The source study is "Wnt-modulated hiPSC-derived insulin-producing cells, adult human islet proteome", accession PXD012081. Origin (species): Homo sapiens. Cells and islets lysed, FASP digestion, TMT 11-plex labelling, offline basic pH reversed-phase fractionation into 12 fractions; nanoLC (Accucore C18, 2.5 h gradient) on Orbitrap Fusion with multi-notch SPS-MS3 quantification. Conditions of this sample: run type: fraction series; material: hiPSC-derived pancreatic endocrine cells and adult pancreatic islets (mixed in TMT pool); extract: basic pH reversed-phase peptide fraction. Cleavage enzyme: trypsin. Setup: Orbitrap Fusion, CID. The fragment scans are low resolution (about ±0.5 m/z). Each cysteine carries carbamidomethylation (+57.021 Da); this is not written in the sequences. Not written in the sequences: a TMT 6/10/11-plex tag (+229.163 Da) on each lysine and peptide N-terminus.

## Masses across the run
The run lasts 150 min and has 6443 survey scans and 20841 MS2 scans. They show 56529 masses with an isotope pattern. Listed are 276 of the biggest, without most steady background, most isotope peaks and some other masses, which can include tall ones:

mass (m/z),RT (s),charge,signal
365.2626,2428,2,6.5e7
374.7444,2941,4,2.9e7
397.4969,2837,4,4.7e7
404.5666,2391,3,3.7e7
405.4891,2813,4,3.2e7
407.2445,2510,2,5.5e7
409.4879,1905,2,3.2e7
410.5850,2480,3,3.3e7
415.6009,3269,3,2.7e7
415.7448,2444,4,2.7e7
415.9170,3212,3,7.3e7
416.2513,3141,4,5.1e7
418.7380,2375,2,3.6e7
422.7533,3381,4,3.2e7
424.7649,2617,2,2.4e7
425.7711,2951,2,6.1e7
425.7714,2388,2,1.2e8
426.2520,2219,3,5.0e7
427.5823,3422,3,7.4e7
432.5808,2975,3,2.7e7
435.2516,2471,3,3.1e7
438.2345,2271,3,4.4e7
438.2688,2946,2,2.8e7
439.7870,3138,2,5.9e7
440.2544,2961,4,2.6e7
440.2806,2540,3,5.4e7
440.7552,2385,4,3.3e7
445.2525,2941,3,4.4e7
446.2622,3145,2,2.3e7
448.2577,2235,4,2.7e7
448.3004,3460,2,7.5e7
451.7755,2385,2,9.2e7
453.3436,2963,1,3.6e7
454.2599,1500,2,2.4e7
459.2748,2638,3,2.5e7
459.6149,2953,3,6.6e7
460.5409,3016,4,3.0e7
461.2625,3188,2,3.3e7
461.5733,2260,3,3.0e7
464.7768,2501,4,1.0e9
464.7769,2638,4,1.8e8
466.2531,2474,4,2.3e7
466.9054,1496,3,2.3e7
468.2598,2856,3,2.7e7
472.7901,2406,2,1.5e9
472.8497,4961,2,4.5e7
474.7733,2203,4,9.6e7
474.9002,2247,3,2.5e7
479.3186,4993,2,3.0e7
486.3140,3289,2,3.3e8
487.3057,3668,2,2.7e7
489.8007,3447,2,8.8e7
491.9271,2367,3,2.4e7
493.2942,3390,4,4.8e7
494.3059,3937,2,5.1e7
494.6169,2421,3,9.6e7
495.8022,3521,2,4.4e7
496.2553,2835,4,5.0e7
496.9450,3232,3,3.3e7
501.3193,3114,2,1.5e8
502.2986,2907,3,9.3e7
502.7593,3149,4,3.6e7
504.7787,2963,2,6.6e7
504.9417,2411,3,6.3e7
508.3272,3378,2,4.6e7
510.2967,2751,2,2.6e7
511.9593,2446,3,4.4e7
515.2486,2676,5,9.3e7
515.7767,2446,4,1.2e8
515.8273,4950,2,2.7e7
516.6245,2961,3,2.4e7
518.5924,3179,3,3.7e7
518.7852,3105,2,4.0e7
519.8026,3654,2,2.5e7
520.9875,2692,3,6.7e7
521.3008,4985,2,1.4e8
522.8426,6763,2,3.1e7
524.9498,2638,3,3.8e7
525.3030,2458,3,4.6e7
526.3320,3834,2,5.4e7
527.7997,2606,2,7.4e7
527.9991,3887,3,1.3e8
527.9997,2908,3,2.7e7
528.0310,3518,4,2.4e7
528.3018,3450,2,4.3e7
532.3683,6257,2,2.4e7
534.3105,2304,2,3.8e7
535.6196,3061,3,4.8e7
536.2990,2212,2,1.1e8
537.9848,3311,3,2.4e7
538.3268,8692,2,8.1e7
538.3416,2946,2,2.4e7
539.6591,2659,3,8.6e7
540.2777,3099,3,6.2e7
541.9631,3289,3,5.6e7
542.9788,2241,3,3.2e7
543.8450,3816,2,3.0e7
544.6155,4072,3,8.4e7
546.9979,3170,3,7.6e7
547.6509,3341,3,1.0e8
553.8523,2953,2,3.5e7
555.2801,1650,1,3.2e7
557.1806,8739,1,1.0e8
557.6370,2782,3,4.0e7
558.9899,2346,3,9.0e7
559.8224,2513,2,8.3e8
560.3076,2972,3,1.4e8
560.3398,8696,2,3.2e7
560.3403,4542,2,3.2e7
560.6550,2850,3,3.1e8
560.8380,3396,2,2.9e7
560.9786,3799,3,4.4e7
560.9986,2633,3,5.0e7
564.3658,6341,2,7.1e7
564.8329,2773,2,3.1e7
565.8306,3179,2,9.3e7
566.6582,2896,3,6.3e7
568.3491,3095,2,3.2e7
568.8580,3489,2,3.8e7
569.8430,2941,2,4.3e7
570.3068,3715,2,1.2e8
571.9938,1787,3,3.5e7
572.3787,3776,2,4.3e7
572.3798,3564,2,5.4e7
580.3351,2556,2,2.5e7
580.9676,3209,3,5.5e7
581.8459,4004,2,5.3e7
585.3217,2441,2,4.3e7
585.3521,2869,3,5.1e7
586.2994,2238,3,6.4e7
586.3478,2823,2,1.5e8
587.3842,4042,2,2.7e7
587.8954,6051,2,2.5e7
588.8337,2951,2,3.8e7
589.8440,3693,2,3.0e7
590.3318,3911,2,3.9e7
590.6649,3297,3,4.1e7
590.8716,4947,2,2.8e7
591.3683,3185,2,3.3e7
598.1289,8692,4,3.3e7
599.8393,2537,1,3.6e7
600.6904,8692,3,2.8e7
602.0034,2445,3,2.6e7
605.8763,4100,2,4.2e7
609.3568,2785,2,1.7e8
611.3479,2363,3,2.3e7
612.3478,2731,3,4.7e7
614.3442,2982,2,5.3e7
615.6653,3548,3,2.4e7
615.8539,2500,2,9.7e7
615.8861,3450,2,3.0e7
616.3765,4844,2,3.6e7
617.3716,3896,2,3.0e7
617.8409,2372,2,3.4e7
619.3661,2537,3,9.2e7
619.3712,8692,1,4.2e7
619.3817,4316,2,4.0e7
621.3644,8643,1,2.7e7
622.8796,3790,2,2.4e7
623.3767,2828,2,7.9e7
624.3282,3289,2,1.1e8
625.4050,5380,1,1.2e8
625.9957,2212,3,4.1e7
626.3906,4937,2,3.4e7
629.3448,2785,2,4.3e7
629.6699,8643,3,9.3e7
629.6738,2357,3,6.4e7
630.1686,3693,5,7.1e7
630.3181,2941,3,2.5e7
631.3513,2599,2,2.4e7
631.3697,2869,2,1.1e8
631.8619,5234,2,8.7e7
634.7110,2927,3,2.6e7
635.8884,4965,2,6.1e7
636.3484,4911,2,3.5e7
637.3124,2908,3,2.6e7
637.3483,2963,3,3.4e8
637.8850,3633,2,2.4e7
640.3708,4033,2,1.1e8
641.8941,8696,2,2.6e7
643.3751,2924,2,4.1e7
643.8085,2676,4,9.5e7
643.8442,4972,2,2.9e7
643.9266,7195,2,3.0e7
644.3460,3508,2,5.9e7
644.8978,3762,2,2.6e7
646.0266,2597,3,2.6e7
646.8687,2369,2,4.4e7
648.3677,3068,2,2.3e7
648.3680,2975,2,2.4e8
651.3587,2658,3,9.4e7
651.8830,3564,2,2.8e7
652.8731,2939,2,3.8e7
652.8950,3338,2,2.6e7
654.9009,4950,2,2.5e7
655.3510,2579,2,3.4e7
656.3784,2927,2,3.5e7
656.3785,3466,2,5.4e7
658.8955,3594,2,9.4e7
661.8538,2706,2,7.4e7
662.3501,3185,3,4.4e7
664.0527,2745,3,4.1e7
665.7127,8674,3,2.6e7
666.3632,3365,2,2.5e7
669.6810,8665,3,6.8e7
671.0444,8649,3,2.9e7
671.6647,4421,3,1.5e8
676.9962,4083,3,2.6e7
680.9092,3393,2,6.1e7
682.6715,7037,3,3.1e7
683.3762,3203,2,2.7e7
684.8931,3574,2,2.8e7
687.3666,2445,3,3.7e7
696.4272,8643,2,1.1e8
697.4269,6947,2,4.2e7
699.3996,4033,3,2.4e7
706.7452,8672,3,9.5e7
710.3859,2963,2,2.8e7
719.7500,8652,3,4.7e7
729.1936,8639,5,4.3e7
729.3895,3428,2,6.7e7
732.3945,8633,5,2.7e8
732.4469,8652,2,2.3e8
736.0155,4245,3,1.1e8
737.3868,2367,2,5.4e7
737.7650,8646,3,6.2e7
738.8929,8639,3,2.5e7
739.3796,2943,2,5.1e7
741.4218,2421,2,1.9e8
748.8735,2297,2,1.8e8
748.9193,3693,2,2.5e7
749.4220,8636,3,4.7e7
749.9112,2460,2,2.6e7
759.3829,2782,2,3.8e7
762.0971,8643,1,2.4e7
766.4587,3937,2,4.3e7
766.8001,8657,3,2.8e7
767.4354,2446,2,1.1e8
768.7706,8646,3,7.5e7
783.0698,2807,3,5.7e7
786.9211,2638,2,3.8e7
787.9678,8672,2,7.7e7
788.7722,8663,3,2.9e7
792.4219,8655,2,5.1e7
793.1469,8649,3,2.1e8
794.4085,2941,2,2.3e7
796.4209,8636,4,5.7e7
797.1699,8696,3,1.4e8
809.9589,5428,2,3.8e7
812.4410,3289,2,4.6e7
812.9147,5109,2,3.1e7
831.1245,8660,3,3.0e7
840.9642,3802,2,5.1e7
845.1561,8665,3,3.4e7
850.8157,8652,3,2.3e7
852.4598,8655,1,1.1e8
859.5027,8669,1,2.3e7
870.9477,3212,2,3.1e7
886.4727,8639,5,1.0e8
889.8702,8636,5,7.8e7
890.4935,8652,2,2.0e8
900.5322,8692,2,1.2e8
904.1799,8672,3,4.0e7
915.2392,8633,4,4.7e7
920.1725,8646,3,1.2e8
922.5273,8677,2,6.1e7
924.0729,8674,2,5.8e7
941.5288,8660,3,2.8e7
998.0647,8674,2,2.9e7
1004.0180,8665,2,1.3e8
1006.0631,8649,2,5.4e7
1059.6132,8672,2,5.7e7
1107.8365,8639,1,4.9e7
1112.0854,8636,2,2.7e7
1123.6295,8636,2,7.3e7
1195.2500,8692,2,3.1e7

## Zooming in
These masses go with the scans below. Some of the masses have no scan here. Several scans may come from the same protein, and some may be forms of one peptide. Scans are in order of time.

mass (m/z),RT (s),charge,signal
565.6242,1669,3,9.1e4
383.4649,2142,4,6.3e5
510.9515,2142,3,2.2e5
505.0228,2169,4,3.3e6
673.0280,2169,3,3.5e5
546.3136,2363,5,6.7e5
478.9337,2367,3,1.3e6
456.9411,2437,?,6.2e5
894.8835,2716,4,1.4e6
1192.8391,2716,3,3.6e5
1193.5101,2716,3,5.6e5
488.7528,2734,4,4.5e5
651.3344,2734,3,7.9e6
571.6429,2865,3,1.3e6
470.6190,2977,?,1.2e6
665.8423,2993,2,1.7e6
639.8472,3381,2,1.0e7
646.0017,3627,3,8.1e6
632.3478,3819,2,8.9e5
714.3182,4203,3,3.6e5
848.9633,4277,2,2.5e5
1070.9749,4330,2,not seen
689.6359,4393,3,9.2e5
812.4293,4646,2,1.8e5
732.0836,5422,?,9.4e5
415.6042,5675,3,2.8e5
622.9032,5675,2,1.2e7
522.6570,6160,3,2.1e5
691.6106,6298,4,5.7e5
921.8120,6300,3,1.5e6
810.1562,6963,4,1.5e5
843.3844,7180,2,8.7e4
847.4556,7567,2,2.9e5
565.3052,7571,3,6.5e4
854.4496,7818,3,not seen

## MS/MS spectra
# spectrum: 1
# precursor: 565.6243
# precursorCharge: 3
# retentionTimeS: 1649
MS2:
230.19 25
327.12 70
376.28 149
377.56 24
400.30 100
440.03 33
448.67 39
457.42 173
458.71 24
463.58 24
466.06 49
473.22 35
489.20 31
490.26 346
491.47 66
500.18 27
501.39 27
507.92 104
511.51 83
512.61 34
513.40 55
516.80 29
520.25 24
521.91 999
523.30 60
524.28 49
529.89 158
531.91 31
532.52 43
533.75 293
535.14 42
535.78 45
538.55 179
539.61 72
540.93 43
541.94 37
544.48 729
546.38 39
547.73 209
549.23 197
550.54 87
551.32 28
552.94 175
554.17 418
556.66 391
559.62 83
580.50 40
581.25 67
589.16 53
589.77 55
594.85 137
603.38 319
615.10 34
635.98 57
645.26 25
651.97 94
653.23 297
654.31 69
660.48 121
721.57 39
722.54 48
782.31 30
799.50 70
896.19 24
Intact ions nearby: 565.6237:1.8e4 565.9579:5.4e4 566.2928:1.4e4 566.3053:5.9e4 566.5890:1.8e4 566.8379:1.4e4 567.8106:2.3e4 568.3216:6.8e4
Peptide call: HVDAM(ox)NEYNK (99%)
Protein: Tetratricopeptide repeat protein 14 (TTC14, Q96N46)
Annotated peaks:
| m/z | ion |
|---|---|
| 521.91 | b7^2 |
| 490.26 | y2 |
| 603.38 | b8^2 |
| 653.23 | y3 |
| 549.23 | y7-17^2 or y7-18^2 |
| 457.42 | b6^2 |
| 376.28 | y1 |
| 660.48 | b9^2 |
| 400.30 | b5^2 |
| 559.62 | prec-18^3 |
| 799.50 | b5 |
| 654.31 | y3 M+1 |
| 581.25 | b3 |
| 782.31 | y4 |

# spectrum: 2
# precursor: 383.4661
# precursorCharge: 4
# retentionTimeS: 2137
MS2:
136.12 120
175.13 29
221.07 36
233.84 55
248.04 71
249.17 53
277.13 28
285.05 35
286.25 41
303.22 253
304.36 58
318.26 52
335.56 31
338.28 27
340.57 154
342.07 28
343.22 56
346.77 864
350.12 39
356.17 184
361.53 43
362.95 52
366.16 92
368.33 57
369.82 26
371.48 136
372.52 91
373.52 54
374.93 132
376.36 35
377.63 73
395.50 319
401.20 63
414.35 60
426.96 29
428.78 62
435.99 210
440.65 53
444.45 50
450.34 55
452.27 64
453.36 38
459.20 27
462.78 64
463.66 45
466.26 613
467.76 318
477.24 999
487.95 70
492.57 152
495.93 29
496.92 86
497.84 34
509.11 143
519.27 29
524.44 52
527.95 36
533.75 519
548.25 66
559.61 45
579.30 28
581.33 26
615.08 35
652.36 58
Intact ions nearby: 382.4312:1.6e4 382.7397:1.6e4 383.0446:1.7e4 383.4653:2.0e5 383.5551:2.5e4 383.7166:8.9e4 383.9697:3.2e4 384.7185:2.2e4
Peptide call: LATHHYLYQR (99%)
Protein: Metal transporter CNNM3 (CNNM3, Q8NE01)
Annotated peaks:
| m/z | ion |
|---|---|
| 477.24 | b6^2 |
| 466.26 | y3 |
| 533.75 | b7^2 |
| 395.50 | b5^2 |
| 467.76 | b6-18^2 |
| 303.22 | y2 |
| 356.17 | b7^3 |
| 509.11 | y7^2 |
| 371.48 | y5^2 |
| 136.12 | Imm-Y |
| 414.35 | b2 |
| 652.36 | b4 |
| 343.22 | b1 |
| 175.13 | y1 |
| 579.30 | y4 |

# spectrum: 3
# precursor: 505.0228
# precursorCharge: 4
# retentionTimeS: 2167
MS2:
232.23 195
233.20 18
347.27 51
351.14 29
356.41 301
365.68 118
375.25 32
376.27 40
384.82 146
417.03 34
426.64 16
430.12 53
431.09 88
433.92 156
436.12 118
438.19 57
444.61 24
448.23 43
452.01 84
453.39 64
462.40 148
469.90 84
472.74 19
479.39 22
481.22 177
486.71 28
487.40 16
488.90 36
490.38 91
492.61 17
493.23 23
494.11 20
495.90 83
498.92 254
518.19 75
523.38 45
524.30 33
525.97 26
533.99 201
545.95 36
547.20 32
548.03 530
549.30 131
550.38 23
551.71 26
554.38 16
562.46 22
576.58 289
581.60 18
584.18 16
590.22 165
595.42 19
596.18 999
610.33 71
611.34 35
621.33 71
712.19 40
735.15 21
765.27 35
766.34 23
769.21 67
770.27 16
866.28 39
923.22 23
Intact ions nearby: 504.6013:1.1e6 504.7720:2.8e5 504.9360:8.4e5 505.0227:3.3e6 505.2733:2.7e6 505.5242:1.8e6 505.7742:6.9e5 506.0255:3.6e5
Peptide call: KICPHGPGYTTDGR (99%)
Protein: Fibrillin-2 (FBN2, P35556)
Annotated peaks:
| m/z | ion |
|---|---|
| 596.18 | b12^3 |
| 548.03 | b5^2 |
| 576.58 | b6^2 |
| 232.23 | y2 |
| 433.92 | y8^2 |
| 462.40 | y9^2 |
| 549.30 | y5 |
| 436.12 | b8^3 |
| 490.38 | b9^3 |
| 431.09 | b3^2 or y4-17 |
| 347.27 | y3 |
| 448.23 | y4 |
| 866.28 | y8 |
| 550.38 | y5 M+1 |
| 735.15 | b9^2 |

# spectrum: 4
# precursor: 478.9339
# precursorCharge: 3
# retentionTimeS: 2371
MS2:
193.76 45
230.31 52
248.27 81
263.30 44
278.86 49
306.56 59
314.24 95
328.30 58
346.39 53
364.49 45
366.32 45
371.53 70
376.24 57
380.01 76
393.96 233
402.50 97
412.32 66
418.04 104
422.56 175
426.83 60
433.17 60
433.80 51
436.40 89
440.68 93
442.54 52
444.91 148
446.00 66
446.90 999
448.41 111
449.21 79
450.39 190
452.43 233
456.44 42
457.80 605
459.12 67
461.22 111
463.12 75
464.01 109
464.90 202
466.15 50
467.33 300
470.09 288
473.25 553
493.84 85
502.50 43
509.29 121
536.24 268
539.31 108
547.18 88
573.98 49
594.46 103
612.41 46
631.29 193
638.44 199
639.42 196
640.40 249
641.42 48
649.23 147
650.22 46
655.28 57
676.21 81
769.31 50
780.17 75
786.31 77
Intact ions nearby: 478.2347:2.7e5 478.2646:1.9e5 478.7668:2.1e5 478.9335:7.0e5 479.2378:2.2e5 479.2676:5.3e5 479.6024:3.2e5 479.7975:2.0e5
Peptide call: RAVVMISCNR (99%)
Protein: Cation-dependent mannose-6-phosphate receptor (M6PR, P20645)
Annotated peaks:
| m/z | ion |
|---|---|
| 473.25 | prec-18^3 |
| 536.24 | y4 |
| 393.96 | b5^2 |
| 638.44 | b4-17 |
| 631.29 | b9^2 or y5-18 |
| 450.39 | b6^2 |
| 649.23 | y5 |
| 539.31 | b3-17 |
| 440.68 | y7^2 |
| 493.84 | b7^2 |
| 573.98 | b8^2 |
| 650.22 | y5 M+1 |

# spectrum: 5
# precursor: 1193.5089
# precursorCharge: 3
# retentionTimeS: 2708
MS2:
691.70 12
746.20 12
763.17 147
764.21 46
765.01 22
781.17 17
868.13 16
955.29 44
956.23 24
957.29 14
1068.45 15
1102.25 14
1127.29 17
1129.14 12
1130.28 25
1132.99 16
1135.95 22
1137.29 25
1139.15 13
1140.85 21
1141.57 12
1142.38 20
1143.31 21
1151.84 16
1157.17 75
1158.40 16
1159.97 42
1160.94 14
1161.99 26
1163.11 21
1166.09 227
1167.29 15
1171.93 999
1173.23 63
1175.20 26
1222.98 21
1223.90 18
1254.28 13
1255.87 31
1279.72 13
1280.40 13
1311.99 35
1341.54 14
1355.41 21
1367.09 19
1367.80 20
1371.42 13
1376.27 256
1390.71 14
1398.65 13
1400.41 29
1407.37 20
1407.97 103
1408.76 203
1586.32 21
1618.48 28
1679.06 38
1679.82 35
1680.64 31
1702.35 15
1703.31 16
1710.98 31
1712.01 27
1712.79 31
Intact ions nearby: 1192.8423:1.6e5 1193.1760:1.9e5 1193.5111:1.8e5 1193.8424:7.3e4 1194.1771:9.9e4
Peptide call: NSCGDGFCSRPN(deam)M(ox)CTCSSGQISSTCGSK at M+1 (25%); alternatively NSCGDGFCSRPNM(ox)CTCSSGQ(deam)ISSTCGSK at M+1 (20%); alternatively NSCGDGFCSRPNM(ox)CTCSSGQISSTCGSK at M+2 (15%); alternatively N(deam)SCGDGFCSRPNM(ox)CTCSSGQISSTCGSK at M+1 (10%)
Either deamidation, or the instrument picked a heavier isotope.
Protein: Fibrillin-2 (FBN2, P35556), if the peptide is right
Annotated peaks (first sequence):
| m/z | ion |
|---|---|
| 763.17 | b5 |
| 1407.97 | y23^2 |
| 764.21 | b5 M+1 |
| 955.29 | y7 |
| 1311.99 | b21^2 |
| 1712.79 | b13-17 |
| 956.23 | y7 M+1 |
| 1355.41 | b22^2 |

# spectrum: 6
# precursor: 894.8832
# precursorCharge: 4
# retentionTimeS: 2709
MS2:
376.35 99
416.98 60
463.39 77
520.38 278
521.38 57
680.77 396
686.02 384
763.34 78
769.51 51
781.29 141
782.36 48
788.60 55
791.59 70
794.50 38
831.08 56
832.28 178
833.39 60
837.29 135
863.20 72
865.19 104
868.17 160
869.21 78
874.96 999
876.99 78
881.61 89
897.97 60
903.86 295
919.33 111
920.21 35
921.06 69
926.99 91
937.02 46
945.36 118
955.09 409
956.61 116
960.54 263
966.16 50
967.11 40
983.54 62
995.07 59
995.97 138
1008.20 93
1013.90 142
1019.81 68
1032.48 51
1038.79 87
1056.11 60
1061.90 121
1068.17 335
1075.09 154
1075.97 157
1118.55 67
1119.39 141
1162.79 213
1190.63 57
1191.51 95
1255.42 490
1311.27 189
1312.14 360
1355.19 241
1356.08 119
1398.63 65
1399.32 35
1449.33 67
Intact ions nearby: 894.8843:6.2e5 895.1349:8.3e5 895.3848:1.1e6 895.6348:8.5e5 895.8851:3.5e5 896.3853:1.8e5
Peptide call: NSCGDGFCSRPNM(ox)CTCSSGQISSTCGSK (99%)
Protein: Fibrillin-2 (FBN2, P35556)
Annotated peaks:
| m/z | ion |
|---|---|
| 1255.42 | b20^2 |
| 955.09 | y7 |
| 686.02 | b10^2 |
| 1068.17 | y8 |
| 520.38 | y3 |
| 1355.19 | b22^2 |
| 1162.79 | b18^2 |
| 1311.27 | b21^2 |
| 868.17 | y6 |
| 1075.09 | b16^2 |
| 781.29 | y5 |
| 1119.39 | b17^2 |
| 945.36 | b14^2 |
| 376.35 | y1 |
| 869.21 | y6 M+1 |
| 521.38 | y3 M+1 |
| 782.36 | y5 M+1 |

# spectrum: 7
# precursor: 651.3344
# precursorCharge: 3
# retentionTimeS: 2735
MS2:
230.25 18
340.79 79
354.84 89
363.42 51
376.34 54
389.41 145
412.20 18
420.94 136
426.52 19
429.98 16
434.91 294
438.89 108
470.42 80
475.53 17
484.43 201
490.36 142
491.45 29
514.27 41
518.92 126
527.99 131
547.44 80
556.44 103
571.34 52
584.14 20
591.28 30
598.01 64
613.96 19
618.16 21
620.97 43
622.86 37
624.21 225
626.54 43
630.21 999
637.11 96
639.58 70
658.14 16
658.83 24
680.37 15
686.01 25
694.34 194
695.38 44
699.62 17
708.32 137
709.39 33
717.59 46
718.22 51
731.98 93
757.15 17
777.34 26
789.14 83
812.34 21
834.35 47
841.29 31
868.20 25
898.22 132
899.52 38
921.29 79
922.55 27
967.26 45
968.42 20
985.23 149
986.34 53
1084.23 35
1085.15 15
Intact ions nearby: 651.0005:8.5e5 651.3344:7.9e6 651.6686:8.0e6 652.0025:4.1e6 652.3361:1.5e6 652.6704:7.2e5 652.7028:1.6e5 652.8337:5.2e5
Peptide call: VGQGHCVSGM(ox)GFNK (99%)
Protein: Fibrillin-2 (FBN2, P35556)
Annotated peaks:
| m/z | ion |
|---|---|
| 630.21 | b10^2 |
| 434.91 | b6^2 |
| 484.43 | b7^2 or y7-18^2 |
| 694.34 | y4 |
| 985.23 | y7 |
| 490.36 | y2 |
| 708.32 | b5 |
| 420.94 | y5^2 |
| 898.22 | y6 |
| 527.99 | b8^2 |
| 518.92 | b8-18^2 |
| 556.44 | b9^2 |
| 637.11 | y3 |
| 731.98 | b12^2 |
| 354.84 | b5^2 |
| 789.14 | b13^2 |
| 986.34 | y7 M+1 |
| 571.34 | b4 |
| 967.26 | b7 |
| 695.38 | y4 M+1 |
| 514.27 | b3 |
| 622.86 | y9^2 |
| 709.39 | b5 M+1 |
| 841.29 | y5 |
| 491.45 | y2 M+1 |
| 868.20 | b6 |
| 812.34 | y13^2 |
| 968.42 | b7 M+1 |

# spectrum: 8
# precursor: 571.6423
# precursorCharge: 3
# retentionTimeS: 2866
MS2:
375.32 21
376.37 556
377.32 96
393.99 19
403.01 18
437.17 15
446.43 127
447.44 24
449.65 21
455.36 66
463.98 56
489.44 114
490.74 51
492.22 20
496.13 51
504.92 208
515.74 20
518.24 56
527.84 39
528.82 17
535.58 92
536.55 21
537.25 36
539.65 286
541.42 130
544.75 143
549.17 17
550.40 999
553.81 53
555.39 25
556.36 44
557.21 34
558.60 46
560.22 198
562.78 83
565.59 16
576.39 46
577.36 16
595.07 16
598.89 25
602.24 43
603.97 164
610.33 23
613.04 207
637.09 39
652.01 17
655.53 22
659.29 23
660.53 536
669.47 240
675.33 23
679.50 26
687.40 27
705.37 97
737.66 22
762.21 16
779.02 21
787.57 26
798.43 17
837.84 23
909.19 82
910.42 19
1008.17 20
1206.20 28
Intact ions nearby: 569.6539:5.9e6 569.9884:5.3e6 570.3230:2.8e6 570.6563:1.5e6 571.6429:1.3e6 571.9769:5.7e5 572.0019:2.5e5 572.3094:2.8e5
Peptide call: ETTNSM(ox)VESIK (99%)
Protein: Oxysterol-binding protein-related protein 9 (OSBPL9, Q96SU4)
Annotated peaks:
| m/z | ion |
|---|---|
| 376.37 | y1 |
| 660.53 | b10-18^2 |
| 504.92 | b7^2 |
| 613.04 | b9^2 |
| 560.22 | b8-18^2 |
| 603.97 | b9-18^2 |
| 446.43 | b6-18^2 |
| 489.44 | y2 |
| 705.37 | y4 |
| 377.32 | y1 M+1 |
| 909.19 | b6 |
| 455.36 | b6^2 |
| 576.39 | y3 |
| 687.40 | y4-18 |
| 675.33 | b4 |
| 577.36 | y3 M+1 |

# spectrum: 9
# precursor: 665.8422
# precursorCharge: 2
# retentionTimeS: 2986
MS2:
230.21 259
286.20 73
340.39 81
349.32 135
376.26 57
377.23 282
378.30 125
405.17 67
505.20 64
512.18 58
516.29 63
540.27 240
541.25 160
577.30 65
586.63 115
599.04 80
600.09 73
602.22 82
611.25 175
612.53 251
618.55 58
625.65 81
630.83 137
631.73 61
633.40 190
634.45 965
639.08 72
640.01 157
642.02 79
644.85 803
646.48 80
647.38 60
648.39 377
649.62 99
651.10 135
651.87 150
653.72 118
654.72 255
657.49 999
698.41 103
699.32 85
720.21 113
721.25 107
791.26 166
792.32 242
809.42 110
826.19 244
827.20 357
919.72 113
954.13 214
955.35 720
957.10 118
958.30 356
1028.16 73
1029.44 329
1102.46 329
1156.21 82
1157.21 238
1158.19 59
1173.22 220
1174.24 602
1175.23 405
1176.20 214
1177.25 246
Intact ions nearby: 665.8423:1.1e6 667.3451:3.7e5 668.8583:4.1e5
Peptide call: FYASQMAQR (99%)
Protein: Insulin-like growth factor 2 mRNA-binding protein 1 (IGF2BP1, Q9NZI8)
Annotated peaks:
| m/z | ion |
|---|---|
| 377.23 | b1 |
| 826.19 | b5 |
| 540.27 | b2 |
| 633.40 | y5 |
| 611.25 | b3 |
| 791.26 | y7 |
| 349.32 | a1 |
| 720.21 | y6 |
| 809.42 | b5-17 |
| 698.41 | b4 |
| 286.20 | y2-17 |
| 505.20 | y4 |
| 512.18 | a2 |

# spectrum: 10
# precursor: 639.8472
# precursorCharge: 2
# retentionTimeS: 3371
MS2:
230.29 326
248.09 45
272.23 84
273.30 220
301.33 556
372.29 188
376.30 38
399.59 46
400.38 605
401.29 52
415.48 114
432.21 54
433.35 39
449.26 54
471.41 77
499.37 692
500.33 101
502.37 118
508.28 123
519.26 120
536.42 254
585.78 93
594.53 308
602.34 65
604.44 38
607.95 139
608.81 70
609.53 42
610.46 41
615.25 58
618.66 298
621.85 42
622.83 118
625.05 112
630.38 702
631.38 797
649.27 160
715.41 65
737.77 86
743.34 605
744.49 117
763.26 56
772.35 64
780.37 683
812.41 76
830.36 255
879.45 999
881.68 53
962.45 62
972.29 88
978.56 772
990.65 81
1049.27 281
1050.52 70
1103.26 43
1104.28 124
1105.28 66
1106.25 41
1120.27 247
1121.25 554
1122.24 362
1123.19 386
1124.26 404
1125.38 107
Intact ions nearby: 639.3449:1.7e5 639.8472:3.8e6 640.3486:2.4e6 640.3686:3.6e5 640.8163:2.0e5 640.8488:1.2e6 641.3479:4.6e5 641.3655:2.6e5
Peptide call: AVVMISCNR (99%)
Protein: Cation-dependent mannose-6-phosphate receptor (M6PR, P20645)
Annotated peaks:
| m/z | ion |
|---|---|
| 879.45 | y7 |
| 978.56 | y8 |
| 630.38 | b4 |
| 499.37 | b3 |
| 780.37 | y6 |
| 400.38 | b2 |
| 743.34 | b5 |
| 301.33 | b1 |
| 830.36 | b6 |
| 536.42 | y4 |
| 273.30 | a1 |
| 372.29 | a2 |
| 649.27 | y5 |
| 519.26 | y4-17 |
| 744.49 | b5 M+1 |
| 500.33 | b3 M+1 |
| 272.23 | y2-17 |
| 990.65 | b7 |
| 471.41 | a3 |
| 812.41 | b6-18 |
| 602.34 | a4 |
| 715.41 | a5 |
| 763.26 | y6-17 |
| 449.26 | y3 |
| 432.21 | y3-17 |
| 401.29 | b2 M+1 |

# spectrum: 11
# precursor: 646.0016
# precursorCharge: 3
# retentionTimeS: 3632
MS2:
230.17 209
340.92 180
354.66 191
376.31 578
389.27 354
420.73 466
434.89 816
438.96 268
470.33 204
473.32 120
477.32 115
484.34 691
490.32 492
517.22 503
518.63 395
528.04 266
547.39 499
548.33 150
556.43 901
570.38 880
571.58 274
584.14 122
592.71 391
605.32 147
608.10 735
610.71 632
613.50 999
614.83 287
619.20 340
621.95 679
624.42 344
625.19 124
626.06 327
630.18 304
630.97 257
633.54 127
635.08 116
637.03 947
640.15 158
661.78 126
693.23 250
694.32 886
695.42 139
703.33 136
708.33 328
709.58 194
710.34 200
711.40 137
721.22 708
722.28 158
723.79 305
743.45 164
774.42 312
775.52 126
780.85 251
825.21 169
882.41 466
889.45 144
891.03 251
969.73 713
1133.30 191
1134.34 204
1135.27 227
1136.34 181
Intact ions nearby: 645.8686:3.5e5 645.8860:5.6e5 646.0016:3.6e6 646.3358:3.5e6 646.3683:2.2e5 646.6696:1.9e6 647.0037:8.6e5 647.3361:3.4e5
Relative to scan 7, the neutral mass is about 16.00 Da lighter. The peaks in common include that scan's b5, b5^2, b6^2, b8^2, b9^2, y2 and y4. Shifted by that mass, divided by the ion's charge: that scan's b10^2 to 621.95, b12^2 to 723.79, b13^2 to 780.85, y5 to 825.21, y6 to 882.41.
Peptide call: VGQGHCVSGMGFNK (99%)
Protein: Fibrillin-2 (FBN2, P35556)
Annotated peaks:
| m/z | ion |
|---|---|
| 556.43 | b9^2 |
| 694.32 | y4 |
| 434.89 | b6^2 |
| 484.34 | b7^2 |
| 621.95 | b10^2 |
| 376.31 | y1 |
| 490.32 | y2 |
| 882.41 | y6 |
| 708.33 | b5 |
| 723.79 | b12^2 |
| 614.83 | y9^2 |
| 528.04 | b8^2 |
| 780.85 | b13^2 |
| 354.66 | b5^2 |
| 825.21 | y5 |
| 640.15 | prec-18^3 |
| 695.42 | y4 M+1 |
| 473.32 | y2-17 |

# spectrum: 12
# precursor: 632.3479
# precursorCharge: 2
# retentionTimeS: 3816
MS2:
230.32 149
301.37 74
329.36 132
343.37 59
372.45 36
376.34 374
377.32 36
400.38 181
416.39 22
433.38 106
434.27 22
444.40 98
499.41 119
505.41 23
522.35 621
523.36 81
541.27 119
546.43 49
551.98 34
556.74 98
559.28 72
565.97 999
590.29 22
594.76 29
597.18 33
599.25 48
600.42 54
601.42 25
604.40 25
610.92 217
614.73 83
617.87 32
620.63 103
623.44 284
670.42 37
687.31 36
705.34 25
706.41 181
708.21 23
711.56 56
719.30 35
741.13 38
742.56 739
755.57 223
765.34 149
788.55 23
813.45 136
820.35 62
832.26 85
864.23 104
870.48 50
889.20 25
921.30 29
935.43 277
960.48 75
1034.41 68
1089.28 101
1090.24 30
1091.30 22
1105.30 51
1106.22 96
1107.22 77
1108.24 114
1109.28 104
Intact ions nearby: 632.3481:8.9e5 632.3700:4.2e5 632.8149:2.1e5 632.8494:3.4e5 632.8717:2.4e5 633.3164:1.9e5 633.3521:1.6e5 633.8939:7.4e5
Peptide call: VAVGADAFER (99%)
Protein: Matrix remodeling-associated protein 8 (MXRA8, Q9BRK3)
Annotated peaks:
| m/z | ion |
|---|---|
| 742.56 | b6 |
| 522.35 | y4 |
| 623.44 | prec-18^2 |
| 935.43 | y9 |
| 400.38 | b2 |
| 765.34 | y7 |
| 813.45 | b7 |
| 329.36 | b1 |
| 499.41 | b3 |
| 523.36 | y4 M+1 |
| 960.48 | b8 |
| 301.37 | a1 |
| 372.45 | a2 |
| 505.41 | y4-17 |

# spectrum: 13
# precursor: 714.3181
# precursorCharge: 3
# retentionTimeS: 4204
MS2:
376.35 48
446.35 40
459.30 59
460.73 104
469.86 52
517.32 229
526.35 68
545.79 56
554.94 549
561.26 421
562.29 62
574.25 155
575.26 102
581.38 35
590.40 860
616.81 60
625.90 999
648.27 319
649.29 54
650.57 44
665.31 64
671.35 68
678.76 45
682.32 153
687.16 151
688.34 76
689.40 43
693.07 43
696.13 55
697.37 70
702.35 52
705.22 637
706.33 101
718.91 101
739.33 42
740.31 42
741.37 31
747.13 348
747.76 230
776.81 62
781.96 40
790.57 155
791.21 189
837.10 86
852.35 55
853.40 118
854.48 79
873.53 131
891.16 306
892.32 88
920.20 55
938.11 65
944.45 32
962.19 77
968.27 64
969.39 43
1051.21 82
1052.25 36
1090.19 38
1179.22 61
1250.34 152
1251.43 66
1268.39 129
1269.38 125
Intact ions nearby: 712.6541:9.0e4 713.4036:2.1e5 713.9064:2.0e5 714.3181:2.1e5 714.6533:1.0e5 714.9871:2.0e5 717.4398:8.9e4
Peptide call: SECCATLGAAWGSPCER (99%)
Protein: Fibrillin-2 (FBN2, P35556) (or a close relative)
Annotated peaks:
| m/z | ion |
|---|---|
| 625.90 | b10^2 |
| 590.40 | b9^2 |
| 705.22 | y6 |
| 554.94 | b8^2 |
| 561.26 | y4 |
| 747.13 | b12^2 |
| 648.27 | y5 |
| 891.16 | y7 |
| 517.32 | y9^2 |
| 791.21 | b13^2 |
| 1250.34 | b10 |
| 687.16 | y6-18 |
| 718.91 | b11^2 |
| 706.33 | y6 M+1 |
| 892.32 | y7 M+1 |
| 837.10 | b5 |
| 1051.21 | b7 |
| 1251.43 | b10 M+1 |
| 562.29 | y4 M+1 |
| 649.29 | y5 M+1 |
| 1052.25 | b7 M+1 |

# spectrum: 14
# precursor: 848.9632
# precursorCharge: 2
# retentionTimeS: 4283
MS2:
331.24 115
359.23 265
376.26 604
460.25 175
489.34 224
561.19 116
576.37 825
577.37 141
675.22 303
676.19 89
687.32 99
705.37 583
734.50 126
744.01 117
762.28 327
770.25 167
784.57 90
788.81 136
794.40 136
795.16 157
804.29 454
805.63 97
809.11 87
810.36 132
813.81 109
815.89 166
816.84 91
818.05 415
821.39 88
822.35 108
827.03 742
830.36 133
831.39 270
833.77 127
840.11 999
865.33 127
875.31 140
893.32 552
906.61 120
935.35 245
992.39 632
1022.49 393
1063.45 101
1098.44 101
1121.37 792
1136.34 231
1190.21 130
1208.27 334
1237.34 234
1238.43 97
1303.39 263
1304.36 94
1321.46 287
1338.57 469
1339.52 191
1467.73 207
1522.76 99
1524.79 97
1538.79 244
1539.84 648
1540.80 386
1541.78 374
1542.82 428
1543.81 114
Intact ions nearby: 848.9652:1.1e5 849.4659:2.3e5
Relative to scan 8, the neutral mass is about 15.99 Da lighter. The peaks in common include scan 8's b4, y1, y2, y3 and y4. Shifted by that mass: that scan's b6 to 893.32.
Peptide call: ETTNSMVESIK (99%)
Protein: Oxysterol-binding protein-related protein 9 (OSBPL9, Q96SU4)
Annotated peaks:
| m/z | ion |
|---|---|
| 840.11 | prec-18^2 |
| 576.37 | y3 |
| 1121.37 | b8 |
| 992.39 | b7 |
| 376.26 | y1 |
| 705.37 | y4 |
| 893.32 | b6 |
| 1338.57 | y10 |
| 804.29 | y5 |
| 1022.49 | y7 |
| 1208.27 | b9 |
| 762.28 | b5 |
| 675.22 | b4 |
| 1321.46 | b10 |
| 359.23 | b1 or y1-17 |
| 1303.39 | b10-18 |
| 935.35 | y6 |
| 1237.34 | y9 |
| 1136.34 | y8 |
| 489.34 | y2 |
| 1339.52 | y10 M+1 |
| 460.25 | b2 |
| 577.37 | y3 M+1 |
| 875.31 | b6-18 |
| 561.19 | b3 |
| 331.24 | a1 |
| 687.32 | y4-18 |
| 1238.43 | y9 M+1 |
| 1304.36 | b10-18 M+1 |
| 676.19 | b4 M+1 |

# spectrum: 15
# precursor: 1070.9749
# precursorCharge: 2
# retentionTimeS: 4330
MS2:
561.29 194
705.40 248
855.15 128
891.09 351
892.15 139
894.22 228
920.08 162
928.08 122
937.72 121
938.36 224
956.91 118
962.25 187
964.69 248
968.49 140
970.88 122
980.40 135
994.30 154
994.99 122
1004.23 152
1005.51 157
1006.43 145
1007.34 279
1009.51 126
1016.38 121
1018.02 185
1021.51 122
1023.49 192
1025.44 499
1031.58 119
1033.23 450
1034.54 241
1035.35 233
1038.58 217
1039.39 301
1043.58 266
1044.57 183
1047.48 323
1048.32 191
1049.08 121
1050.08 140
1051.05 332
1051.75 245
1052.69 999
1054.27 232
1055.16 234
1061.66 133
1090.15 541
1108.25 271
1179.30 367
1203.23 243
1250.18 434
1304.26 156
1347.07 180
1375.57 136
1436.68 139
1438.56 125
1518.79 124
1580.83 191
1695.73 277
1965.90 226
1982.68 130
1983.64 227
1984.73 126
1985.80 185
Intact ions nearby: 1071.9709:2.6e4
Same neutral mass as scan 13, at another charge, but 2 min later. The peaks in common include scan 13's b7, b10 and y7.
Peptide call: SECCATLGAAWGSPCER (99%)
Protein: Fibrillin-2 (FBN2, P35556) (or a close relative)
Annotated peaks:
| m/z | ion |
|---|---|
| 1090.15 | y10 |
| 1033.23 | y9 |
| 1250.18 | b10 |
| 1179.30 | b9 |
| 891.09 | y7 |
| 1051.05 | b7 |
| 1695.73 | y15 |
| 1108.25 | b8 |
| 1203.23 | y11 |
| 938.36 | b6 |
| 962.25 | y8 |
| 920.08 | b6-18 |
| 1304.26 | y12 |
| 892.15 | y7 M+1 |
| 1375.57 | y13 |
| 1061.66 | prec-18^2 |

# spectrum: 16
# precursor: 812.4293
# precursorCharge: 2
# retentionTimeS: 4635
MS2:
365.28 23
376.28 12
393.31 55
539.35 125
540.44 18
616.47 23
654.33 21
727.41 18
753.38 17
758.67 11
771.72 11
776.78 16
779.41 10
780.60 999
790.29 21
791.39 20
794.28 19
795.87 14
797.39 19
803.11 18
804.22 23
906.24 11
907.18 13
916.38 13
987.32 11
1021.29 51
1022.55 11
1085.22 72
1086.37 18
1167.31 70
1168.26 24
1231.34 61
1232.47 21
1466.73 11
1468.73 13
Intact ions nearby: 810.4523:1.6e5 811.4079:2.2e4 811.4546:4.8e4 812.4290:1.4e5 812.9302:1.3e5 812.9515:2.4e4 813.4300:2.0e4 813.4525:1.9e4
Peptide call: YPM(ox)AYVDYK (99%)
Protein: Mitochondrial import receptor subunit TOM34 (TOMM34, Q15785)
Annotated peaks:
| m/z | ion |
|---|---|
| 539.35 | y2 |
| 393.31 | b1 |
| 804.22 | prec-17^2 |
| 616.47 | y8^2 |
| 365.28 | a1 |
| 654.33 | y3 |
| 540.44 | y2 M+1 |
| 376.28 | y1 |

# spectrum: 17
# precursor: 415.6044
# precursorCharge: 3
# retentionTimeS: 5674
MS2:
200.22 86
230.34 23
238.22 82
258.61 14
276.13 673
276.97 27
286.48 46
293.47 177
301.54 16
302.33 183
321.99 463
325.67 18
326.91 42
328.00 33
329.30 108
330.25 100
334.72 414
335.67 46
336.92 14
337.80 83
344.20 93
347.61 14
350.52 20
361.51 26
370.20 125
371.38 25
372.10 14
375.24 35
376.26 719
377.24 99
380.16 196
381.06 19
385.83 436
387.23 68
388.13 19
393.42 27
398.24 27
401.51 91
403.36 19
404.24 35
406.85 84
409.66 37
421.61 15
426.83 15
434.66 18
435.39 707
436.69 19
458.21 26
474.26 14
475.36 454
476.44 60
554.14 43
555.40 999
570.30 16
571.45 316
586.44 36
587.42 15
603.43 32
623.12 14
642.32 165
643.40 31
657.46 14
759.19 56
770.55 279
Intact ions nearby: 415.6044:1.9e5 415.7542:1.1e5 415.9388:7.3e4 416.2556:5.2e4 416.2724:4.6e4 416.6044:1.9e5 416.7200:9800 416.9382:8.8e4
Peptide call: DILAQVK (99%)
Protein: Insulin-like growth factor 2 mRNA-binding protein 1 (IGF2BP1, Q9NZI8) (or a close relative)
Annotated peaks:
| m/z | ion |
|---|---|
| 376.26 | y1 |
| 435.39 | b6^2 |
| 321.99 | b4^2 |
| 475.36 | y2 |
| 385.83 | b5^2 |
| 571.45 | b3 |
| 770.55 | b5 |
| 302.33 | y3^2 |
| 642.32 | b4 |
| 377.24 | y1 M+1 |
| 337.80 | y4^2 |
| 238.22 | y2^2 |
| 476.44 | y2 M+1 |
| 586.44 | y3-17 |
| 603.43 | y3 |
| 643.40 | b4 M+1 |
| 458.21 | b2 |
| 587.42 | y3-17 M+1 |

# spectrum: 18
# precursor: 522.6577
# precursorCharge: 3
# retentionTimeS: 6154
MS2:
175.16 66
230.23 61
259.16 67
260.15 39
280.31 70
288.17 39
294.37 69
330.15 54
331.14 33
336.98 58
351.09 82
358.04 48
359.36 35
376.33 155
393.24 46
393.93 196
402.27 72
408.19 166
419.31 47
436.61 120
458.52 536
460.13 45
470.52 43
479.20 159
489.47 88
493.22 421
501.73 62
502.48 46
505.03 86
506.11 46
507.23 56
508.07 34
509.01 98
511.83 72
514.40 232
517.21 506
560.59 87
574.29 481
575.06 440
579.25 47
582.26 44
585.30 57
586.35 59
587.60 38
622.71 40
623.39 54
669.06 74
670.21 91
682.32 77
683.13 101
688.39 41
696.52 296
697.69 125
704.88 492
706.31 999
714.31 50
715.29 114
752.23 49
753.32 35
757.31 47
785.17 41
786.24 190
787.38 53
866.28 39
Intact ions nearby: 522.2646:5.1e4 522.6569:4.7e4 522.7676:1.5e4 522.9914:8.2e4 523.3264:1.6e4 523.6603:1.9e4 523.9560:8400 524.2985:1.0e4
Peptide call: KLNGLYPFR (99%)
Protein: Plasminogen activator inhibitor 2 (SERPINB2, P05120)
Annotated peaks:
| m/z | ion |
|---|---|
| 574.29 | b6^2 |
| 493.22 | b5^2 |
| 696.52 | b8^2 |
| 408.19 | b3^2 |
| 436.61 | b4^2 |
| 351.09 | b2^2 |
| 175.16 | y1 |
| 419.31 | y3 |
| 582.26 | y4 |

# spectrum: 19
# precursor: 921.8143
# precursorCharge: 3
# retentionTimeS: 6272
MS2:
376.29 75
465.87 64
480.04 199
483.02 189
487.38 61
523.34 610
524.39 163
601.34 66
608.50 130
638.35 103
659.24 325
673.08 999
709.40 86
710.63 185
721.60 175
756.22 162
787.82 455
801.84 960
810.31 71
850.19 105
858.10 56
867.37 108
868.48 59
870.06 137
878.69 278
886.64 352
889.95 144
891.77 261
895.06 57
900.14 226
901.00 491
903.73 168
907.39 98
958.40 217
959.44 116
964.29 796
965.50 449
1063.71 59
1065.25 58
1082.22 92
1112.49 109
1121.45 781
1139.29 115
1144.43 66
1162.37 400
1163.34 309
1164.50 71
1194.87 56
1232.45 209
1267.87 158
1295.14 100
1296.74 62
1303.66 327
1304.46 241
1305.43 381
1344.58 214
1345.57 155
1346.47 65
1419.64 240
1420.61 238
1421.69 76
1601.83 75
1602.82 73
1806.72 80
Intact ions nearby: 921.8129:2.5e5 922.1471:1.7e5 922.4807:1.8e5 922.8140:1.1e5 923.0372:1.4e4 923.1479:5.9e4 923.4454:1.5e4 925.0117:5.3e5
Peptide call: AWNKPCEPCPTPGTADFK (99%)
Protein: Fibrillin-2 (FBN2, P35556)
Annotated peaks:
| m/z | ion |
|---|---|
| 673.08 | b7^2 |
| 801.84 | b9^2 |
| 964.29 | y7 |
| 1121.45 | b16^2 |
| 523.34 | y2 |
| 1162.37 | y9 |
| 1163.34 | y9 M+1 |
| 891.77 | b11-17^2 or b11-18^2 |
| 1419.64 | y11 |
| 1420.61 | y11 M+1 |
| 900.14 | b11^2 |
| 958.40 | b4 |
| 1344.58 | b7 |
| 1232.45 | y17^2 |
| 480.04 | b4^2 |
| 483.02 | y7^2 |
| 710.63 | y11^2 |
| 721.60 | b8^2 or y15^3 |
| 903.73 | y14^2 |
| 524.39 | y2 M+1 |
| 1345.57 | b7 M+1 |
| 608.50 | b6^2 |
| 959.44 | b4 M+1 |
| 1139.29 | y16^2 |
| 1112.49 | b16-17^2 or b16-18^2 |
| 867.37 | y6 |
| 850.19 | b10^2 or y6-17 |
| 638.35 | y3 |
| 1082.22 | y15^2 |
| 709.40 | y4 |
| 376.29 | y1 |
| 1601.83 | b9 |
| 1602.82 | b9 M+1 |
| 810.31 | y5 |
| 601.34 | b3 |
| 1144.43 | y9-18 |
| 487.38 | b2 |
| 1063.71 | b15^2 |
| 868.48 | y6 M+1 |
| 1065.25 | y8 |
| 1194.87 | b17^2 |

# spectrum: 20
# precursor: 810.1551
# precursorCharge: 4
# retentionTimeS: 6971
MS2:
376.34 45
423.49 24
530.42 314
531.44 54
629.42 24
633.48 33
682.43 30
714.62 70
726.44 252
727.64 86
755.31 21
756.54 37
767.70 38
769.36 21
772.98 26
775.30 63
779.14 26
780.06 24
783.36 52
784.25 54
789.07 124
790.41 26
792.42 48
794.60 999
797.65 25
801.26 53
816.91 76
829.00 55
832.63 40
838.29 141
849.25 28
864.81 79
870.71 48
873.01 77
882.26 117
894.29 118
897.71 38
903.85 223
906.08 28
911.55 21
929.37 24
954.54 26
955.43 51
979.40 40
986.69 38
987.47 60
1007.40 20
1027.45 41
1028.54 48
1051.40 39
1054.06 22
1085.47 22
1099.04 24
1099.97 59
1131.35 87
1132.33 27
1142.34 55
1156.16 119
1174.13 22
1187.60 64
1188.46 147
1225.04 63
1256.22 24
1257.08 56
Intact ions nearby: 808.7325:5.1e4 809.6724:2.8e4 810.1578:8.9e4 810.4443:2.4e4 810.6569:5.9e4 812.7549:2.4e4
Peptide call: M(ox)EQCYLKWDEDECIHPVPGK (99%)
Protein: Fibrillin-2 (FBN2, P35556)
Annotated peaks:
| m/z | ion |
|---|---|
| 794.60 | b4 |
| 530.42 | y3 |
| 726.44 | y5 |
| 903.85 | b17^3 |
| 1188.46 | b14^2 |
| 838.29 | b15^3 |
| 1131.35 | b13^2 |
| 727.64 | y5 M+1 |
| 531.44 | y3 M+1 |
| 376.34 | y1 |
| 629.42 | y4 |

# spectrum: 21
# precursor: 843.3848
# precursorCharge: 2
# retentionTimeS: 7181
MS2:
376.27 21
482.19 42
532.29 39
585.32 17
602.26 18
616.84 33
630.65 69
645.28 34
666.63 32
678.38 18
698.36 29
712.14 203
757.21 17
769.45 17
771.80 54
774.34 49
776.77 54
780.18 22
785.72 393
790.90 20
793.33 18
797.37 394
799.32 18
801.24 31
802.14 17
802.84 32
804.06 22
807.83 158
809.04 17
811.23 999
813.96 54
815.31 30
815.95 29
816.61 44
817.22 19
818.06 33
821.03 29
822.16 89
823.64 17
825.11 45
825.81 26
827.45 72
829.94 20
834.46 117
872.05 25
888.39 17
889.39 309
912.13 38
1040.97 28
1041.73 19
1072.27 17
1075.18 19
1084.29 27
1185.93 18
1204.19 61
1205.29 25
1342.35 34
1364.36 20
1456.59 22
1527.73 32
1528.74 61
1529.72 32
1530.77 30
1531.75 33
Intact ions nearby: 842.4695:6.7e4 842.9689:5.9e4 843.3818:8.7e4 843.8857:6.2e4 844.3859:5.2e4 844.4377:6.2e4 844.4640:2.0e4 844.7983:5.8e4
Peptide call: NGMIEDWECFR (99%)
Protein: Actin-like protein 6B (ACTL6B, O94805)
Annotated peaks:
| m/z | ion |
|---|---|
| 797.37 | y5 |
| 889.39 | b6 |
| 834.46 | prec-18^2 |
| 774.34 | b5 |
| 482.19 | y3 |
| 532.29 | b3 |
| 1342.35 | y10 |
| 645.28 | b4 |
| 780.18 | y5-17 |
| 1364.36 | b9 |

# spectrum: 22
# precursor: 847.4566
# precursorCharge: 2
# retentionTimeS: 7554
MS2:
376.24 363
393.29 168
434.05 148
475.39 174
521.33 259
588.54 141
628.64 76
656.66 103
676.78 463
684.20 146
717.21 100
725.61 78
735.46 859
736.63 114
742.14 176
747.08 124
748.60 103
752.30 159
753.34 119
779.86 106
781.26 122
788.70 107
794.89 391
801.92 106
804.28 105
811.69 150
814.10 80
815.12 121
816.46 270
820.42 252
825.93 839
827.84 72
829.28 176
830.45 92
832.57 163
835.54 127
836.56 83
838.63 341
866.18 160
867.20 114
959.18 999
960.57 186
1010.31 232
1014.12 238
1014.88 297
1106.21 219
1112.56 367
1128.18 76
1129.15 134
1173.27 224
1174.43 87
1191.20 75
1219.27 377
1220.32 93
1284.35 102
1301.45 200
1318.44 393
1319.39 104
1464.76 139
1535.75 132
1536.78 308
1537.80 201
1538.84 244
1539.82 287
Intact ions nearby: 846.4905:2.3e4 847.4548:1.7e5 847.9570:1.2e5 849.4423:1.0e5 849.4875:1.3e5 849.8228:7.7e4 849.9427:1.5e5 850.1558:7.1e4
Peptide call: YQYCDFLVK (99%)
Protein: Mediator of RNA polymerase II transcription subunit 20 (MED20, Q9H944)
Annotated peaks:
| m/z | ion |
|---|---|
| 959.18 | b5 |
| 735.46 | y4 |
| 1318.44 | b8 |
| 1219.27 | b7 |
| 376.24 | y1 |
| 838.63 | prec-18^2 |
| 521.33 | b2 |
| 1010.31 | y6 |
| 1173.27 | y7 |
| 1106.21 | b6 |
| 1301.45 | y8 |
| 684.20 | b3 |
| 736.63 | y4 M+1 |
| 1319.39 | b8 M+1 |
| 1284.35 | y8-17 |
| 1220.32 | b7 M+1 |
| 1174.43 | y7 M+1 |
| 1191.20 | a7 |

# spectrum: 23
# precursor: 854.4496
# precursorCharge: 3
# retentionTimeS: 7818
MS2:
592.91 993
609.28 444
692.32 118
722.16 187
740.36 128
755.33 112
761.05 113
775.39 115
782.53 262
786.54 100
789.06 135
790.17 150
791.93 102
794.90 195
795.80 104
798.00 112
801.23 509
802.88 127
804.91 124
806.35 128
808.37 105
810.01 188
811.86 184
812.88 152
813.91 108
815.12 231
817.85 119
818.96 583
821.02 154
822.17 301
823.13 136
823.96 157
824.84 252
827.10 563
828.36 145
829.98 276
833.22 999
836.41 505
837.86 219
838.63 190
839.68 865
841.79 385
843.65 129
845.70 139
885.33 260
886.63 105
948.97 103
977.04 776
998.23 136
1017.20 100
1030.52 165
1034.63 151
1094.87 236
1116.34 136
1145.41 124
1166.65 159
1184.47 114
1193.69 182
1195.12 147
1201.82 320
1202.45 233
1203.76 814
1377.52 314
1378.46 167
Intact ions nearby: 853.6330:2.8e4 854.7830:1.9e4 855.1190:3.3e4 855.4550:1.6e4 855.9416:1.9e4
Peptide call: TYDLYITYDKYYQTPR (99%)
Protein: Ubiquitin-like-conjugating enzyme ATG3 (ATG3, Q9NT62)
Annotated peaks:
| m/z | ion |
|---|---|
| 592.91 | y7^2 |
| 977.04 | y13^2 |
| 827.10 | y6 |
| 609.28 | b3 |
| 1377.52 | b9 |
| 782.53 | y10^2 |
| 885.33 | b5 |
| 1094.87 | b13^2 |
| 722.16 | b4 |
| 1378.46 | b9 M+1 |
| 1034.63 | y14^2 |
| 998.23 | b6 |
| 1116.34 | y15^2 |
| 1145.41 | b14^2 |
| 1184.47 | y7 |

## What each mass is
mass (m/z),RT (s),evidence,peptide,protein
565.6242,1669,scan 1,HVDAM(ox)NEYNK,TTC14
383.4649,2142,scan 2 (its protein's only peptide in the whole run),LATHHYLYQR,CNNM3 (rests on one peptide)
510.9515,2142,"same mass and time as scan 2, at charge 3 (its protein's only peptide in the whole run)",LATHHYLYQR,CNNM3 (rests on one peptide)
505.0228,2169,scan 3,KICPHGPGYTTDGR,FBN2
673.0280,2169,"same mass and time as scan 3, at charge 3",KICPHGPGYTTDGR,FBN2
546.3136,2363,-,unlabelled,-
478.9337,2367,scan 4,RAVVMISCNR,M6PR
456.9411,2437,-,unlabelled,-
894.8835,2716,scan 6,NSCGDGFCSRPNM(ox)CTCSSGQISSTCGSK,FBN2
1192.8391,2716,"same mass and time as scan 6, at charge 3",NSCGDGFCSRPNM(ox)CTCSSGQISSTCGSK,FBN2
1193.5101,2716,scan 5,NSCGDGFCSRPN(deam)M(ox)CTCSSGQISSTCGSK at M+1 (only a guess),"FBN2, if the peptide is right"
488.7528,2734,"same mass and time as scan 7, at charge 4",VGQGHCVSGM(ox)GFNK,FBN2
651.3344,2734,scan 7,VGQGHCVSGM(ox)GFNK,FBN2
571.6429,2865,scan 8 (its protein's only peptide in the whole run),ETTNSM(ox)VESIK,OSBPL9 (rests on one peptide)
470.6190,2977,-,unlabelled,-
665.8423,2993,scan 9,FYASQMAQR,IGF2BP1
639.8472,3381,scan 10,AVVMISCNR,M6PR
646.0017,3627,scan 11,VGQGHCVSGMGFNK,FBN2
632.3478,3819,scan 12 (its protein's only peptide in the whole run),VAVGADAFER,MXRA8 (rests on one peptide)
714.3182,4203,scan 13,SECCATLGAAWGSPCER,FBN2 (or a close relative)
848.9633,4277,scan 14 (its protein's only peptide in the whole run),ETTNSMVESIK,OSBPL9 (rests on one peptide)
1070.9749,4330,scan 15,SECCATLGAAWGSPCER,FBN2 (or a close relative)
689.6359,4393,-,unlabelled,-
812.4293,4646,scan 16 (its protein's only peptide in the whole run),YPM(ox)AYVDYK,TOMM34 (rests on one peptide)
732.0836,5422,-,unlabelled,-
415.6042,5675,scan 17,DILAQVK,IGF2BP1 (or a close relative)
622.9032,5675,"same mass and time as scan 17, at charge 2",DILAQVK,IGF2BP1 (or a close relative)
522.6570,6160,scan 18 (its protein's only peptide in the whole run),KLNGLYPFR,SERPINB2 (rests on one peptide)
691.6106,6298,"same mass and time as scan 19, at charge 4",AWNKPCEPCPTPGTADFK,FBN2
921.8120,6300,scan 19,AWNKPCEPCPTPGTADFK,FBN2
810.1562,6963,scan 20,M(ox)EQCYLKWDEDECIHPVPGK,FBN2
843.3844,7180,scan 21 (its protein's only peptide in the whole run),NGMIEDWECFR,ACTL6B (rests on one peptide)
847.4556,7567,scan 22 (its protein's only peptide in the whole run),YQYCDFLVK,MED20 (rests on one peptide)
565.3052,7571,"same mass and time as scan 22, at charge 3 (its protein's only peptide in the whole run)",YQYCDFLVK,MED20 (rests on one peptide)
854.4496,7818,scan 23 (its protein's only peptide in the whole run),TYDLYITYDKYYQTPR,ATG3 (rests on one peptide)

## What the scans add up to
- Scans 3, 6, 7, 11, 13, 15, 19 and 20: 6 peptides of Fibrillin-2 (FBN2, P35556). These scans cover residues 117-144, 918-934, 1000-1019, 1771-1788, 2435-2448 and 2728-2741 of its 2912 residues. 1 of the peptides could also come from a close relative. Scan 5 may belong here too.
- Scans 4 and 10: 2 peptides of Cation-dependent mannose-6-phosphate receptor (M6PR, P20645). These scans cover residues 138-147 of its 277 residues.
- Scans 9 and 17: 2 peptides of Insulin-like growth factor 2 mRNA-binding protein 1 (IGF2BP1, Q9NZI8). These scans cover residues 543-551 and 555-561 of its 577 residues. 1 of the peptides could also come from a close relative.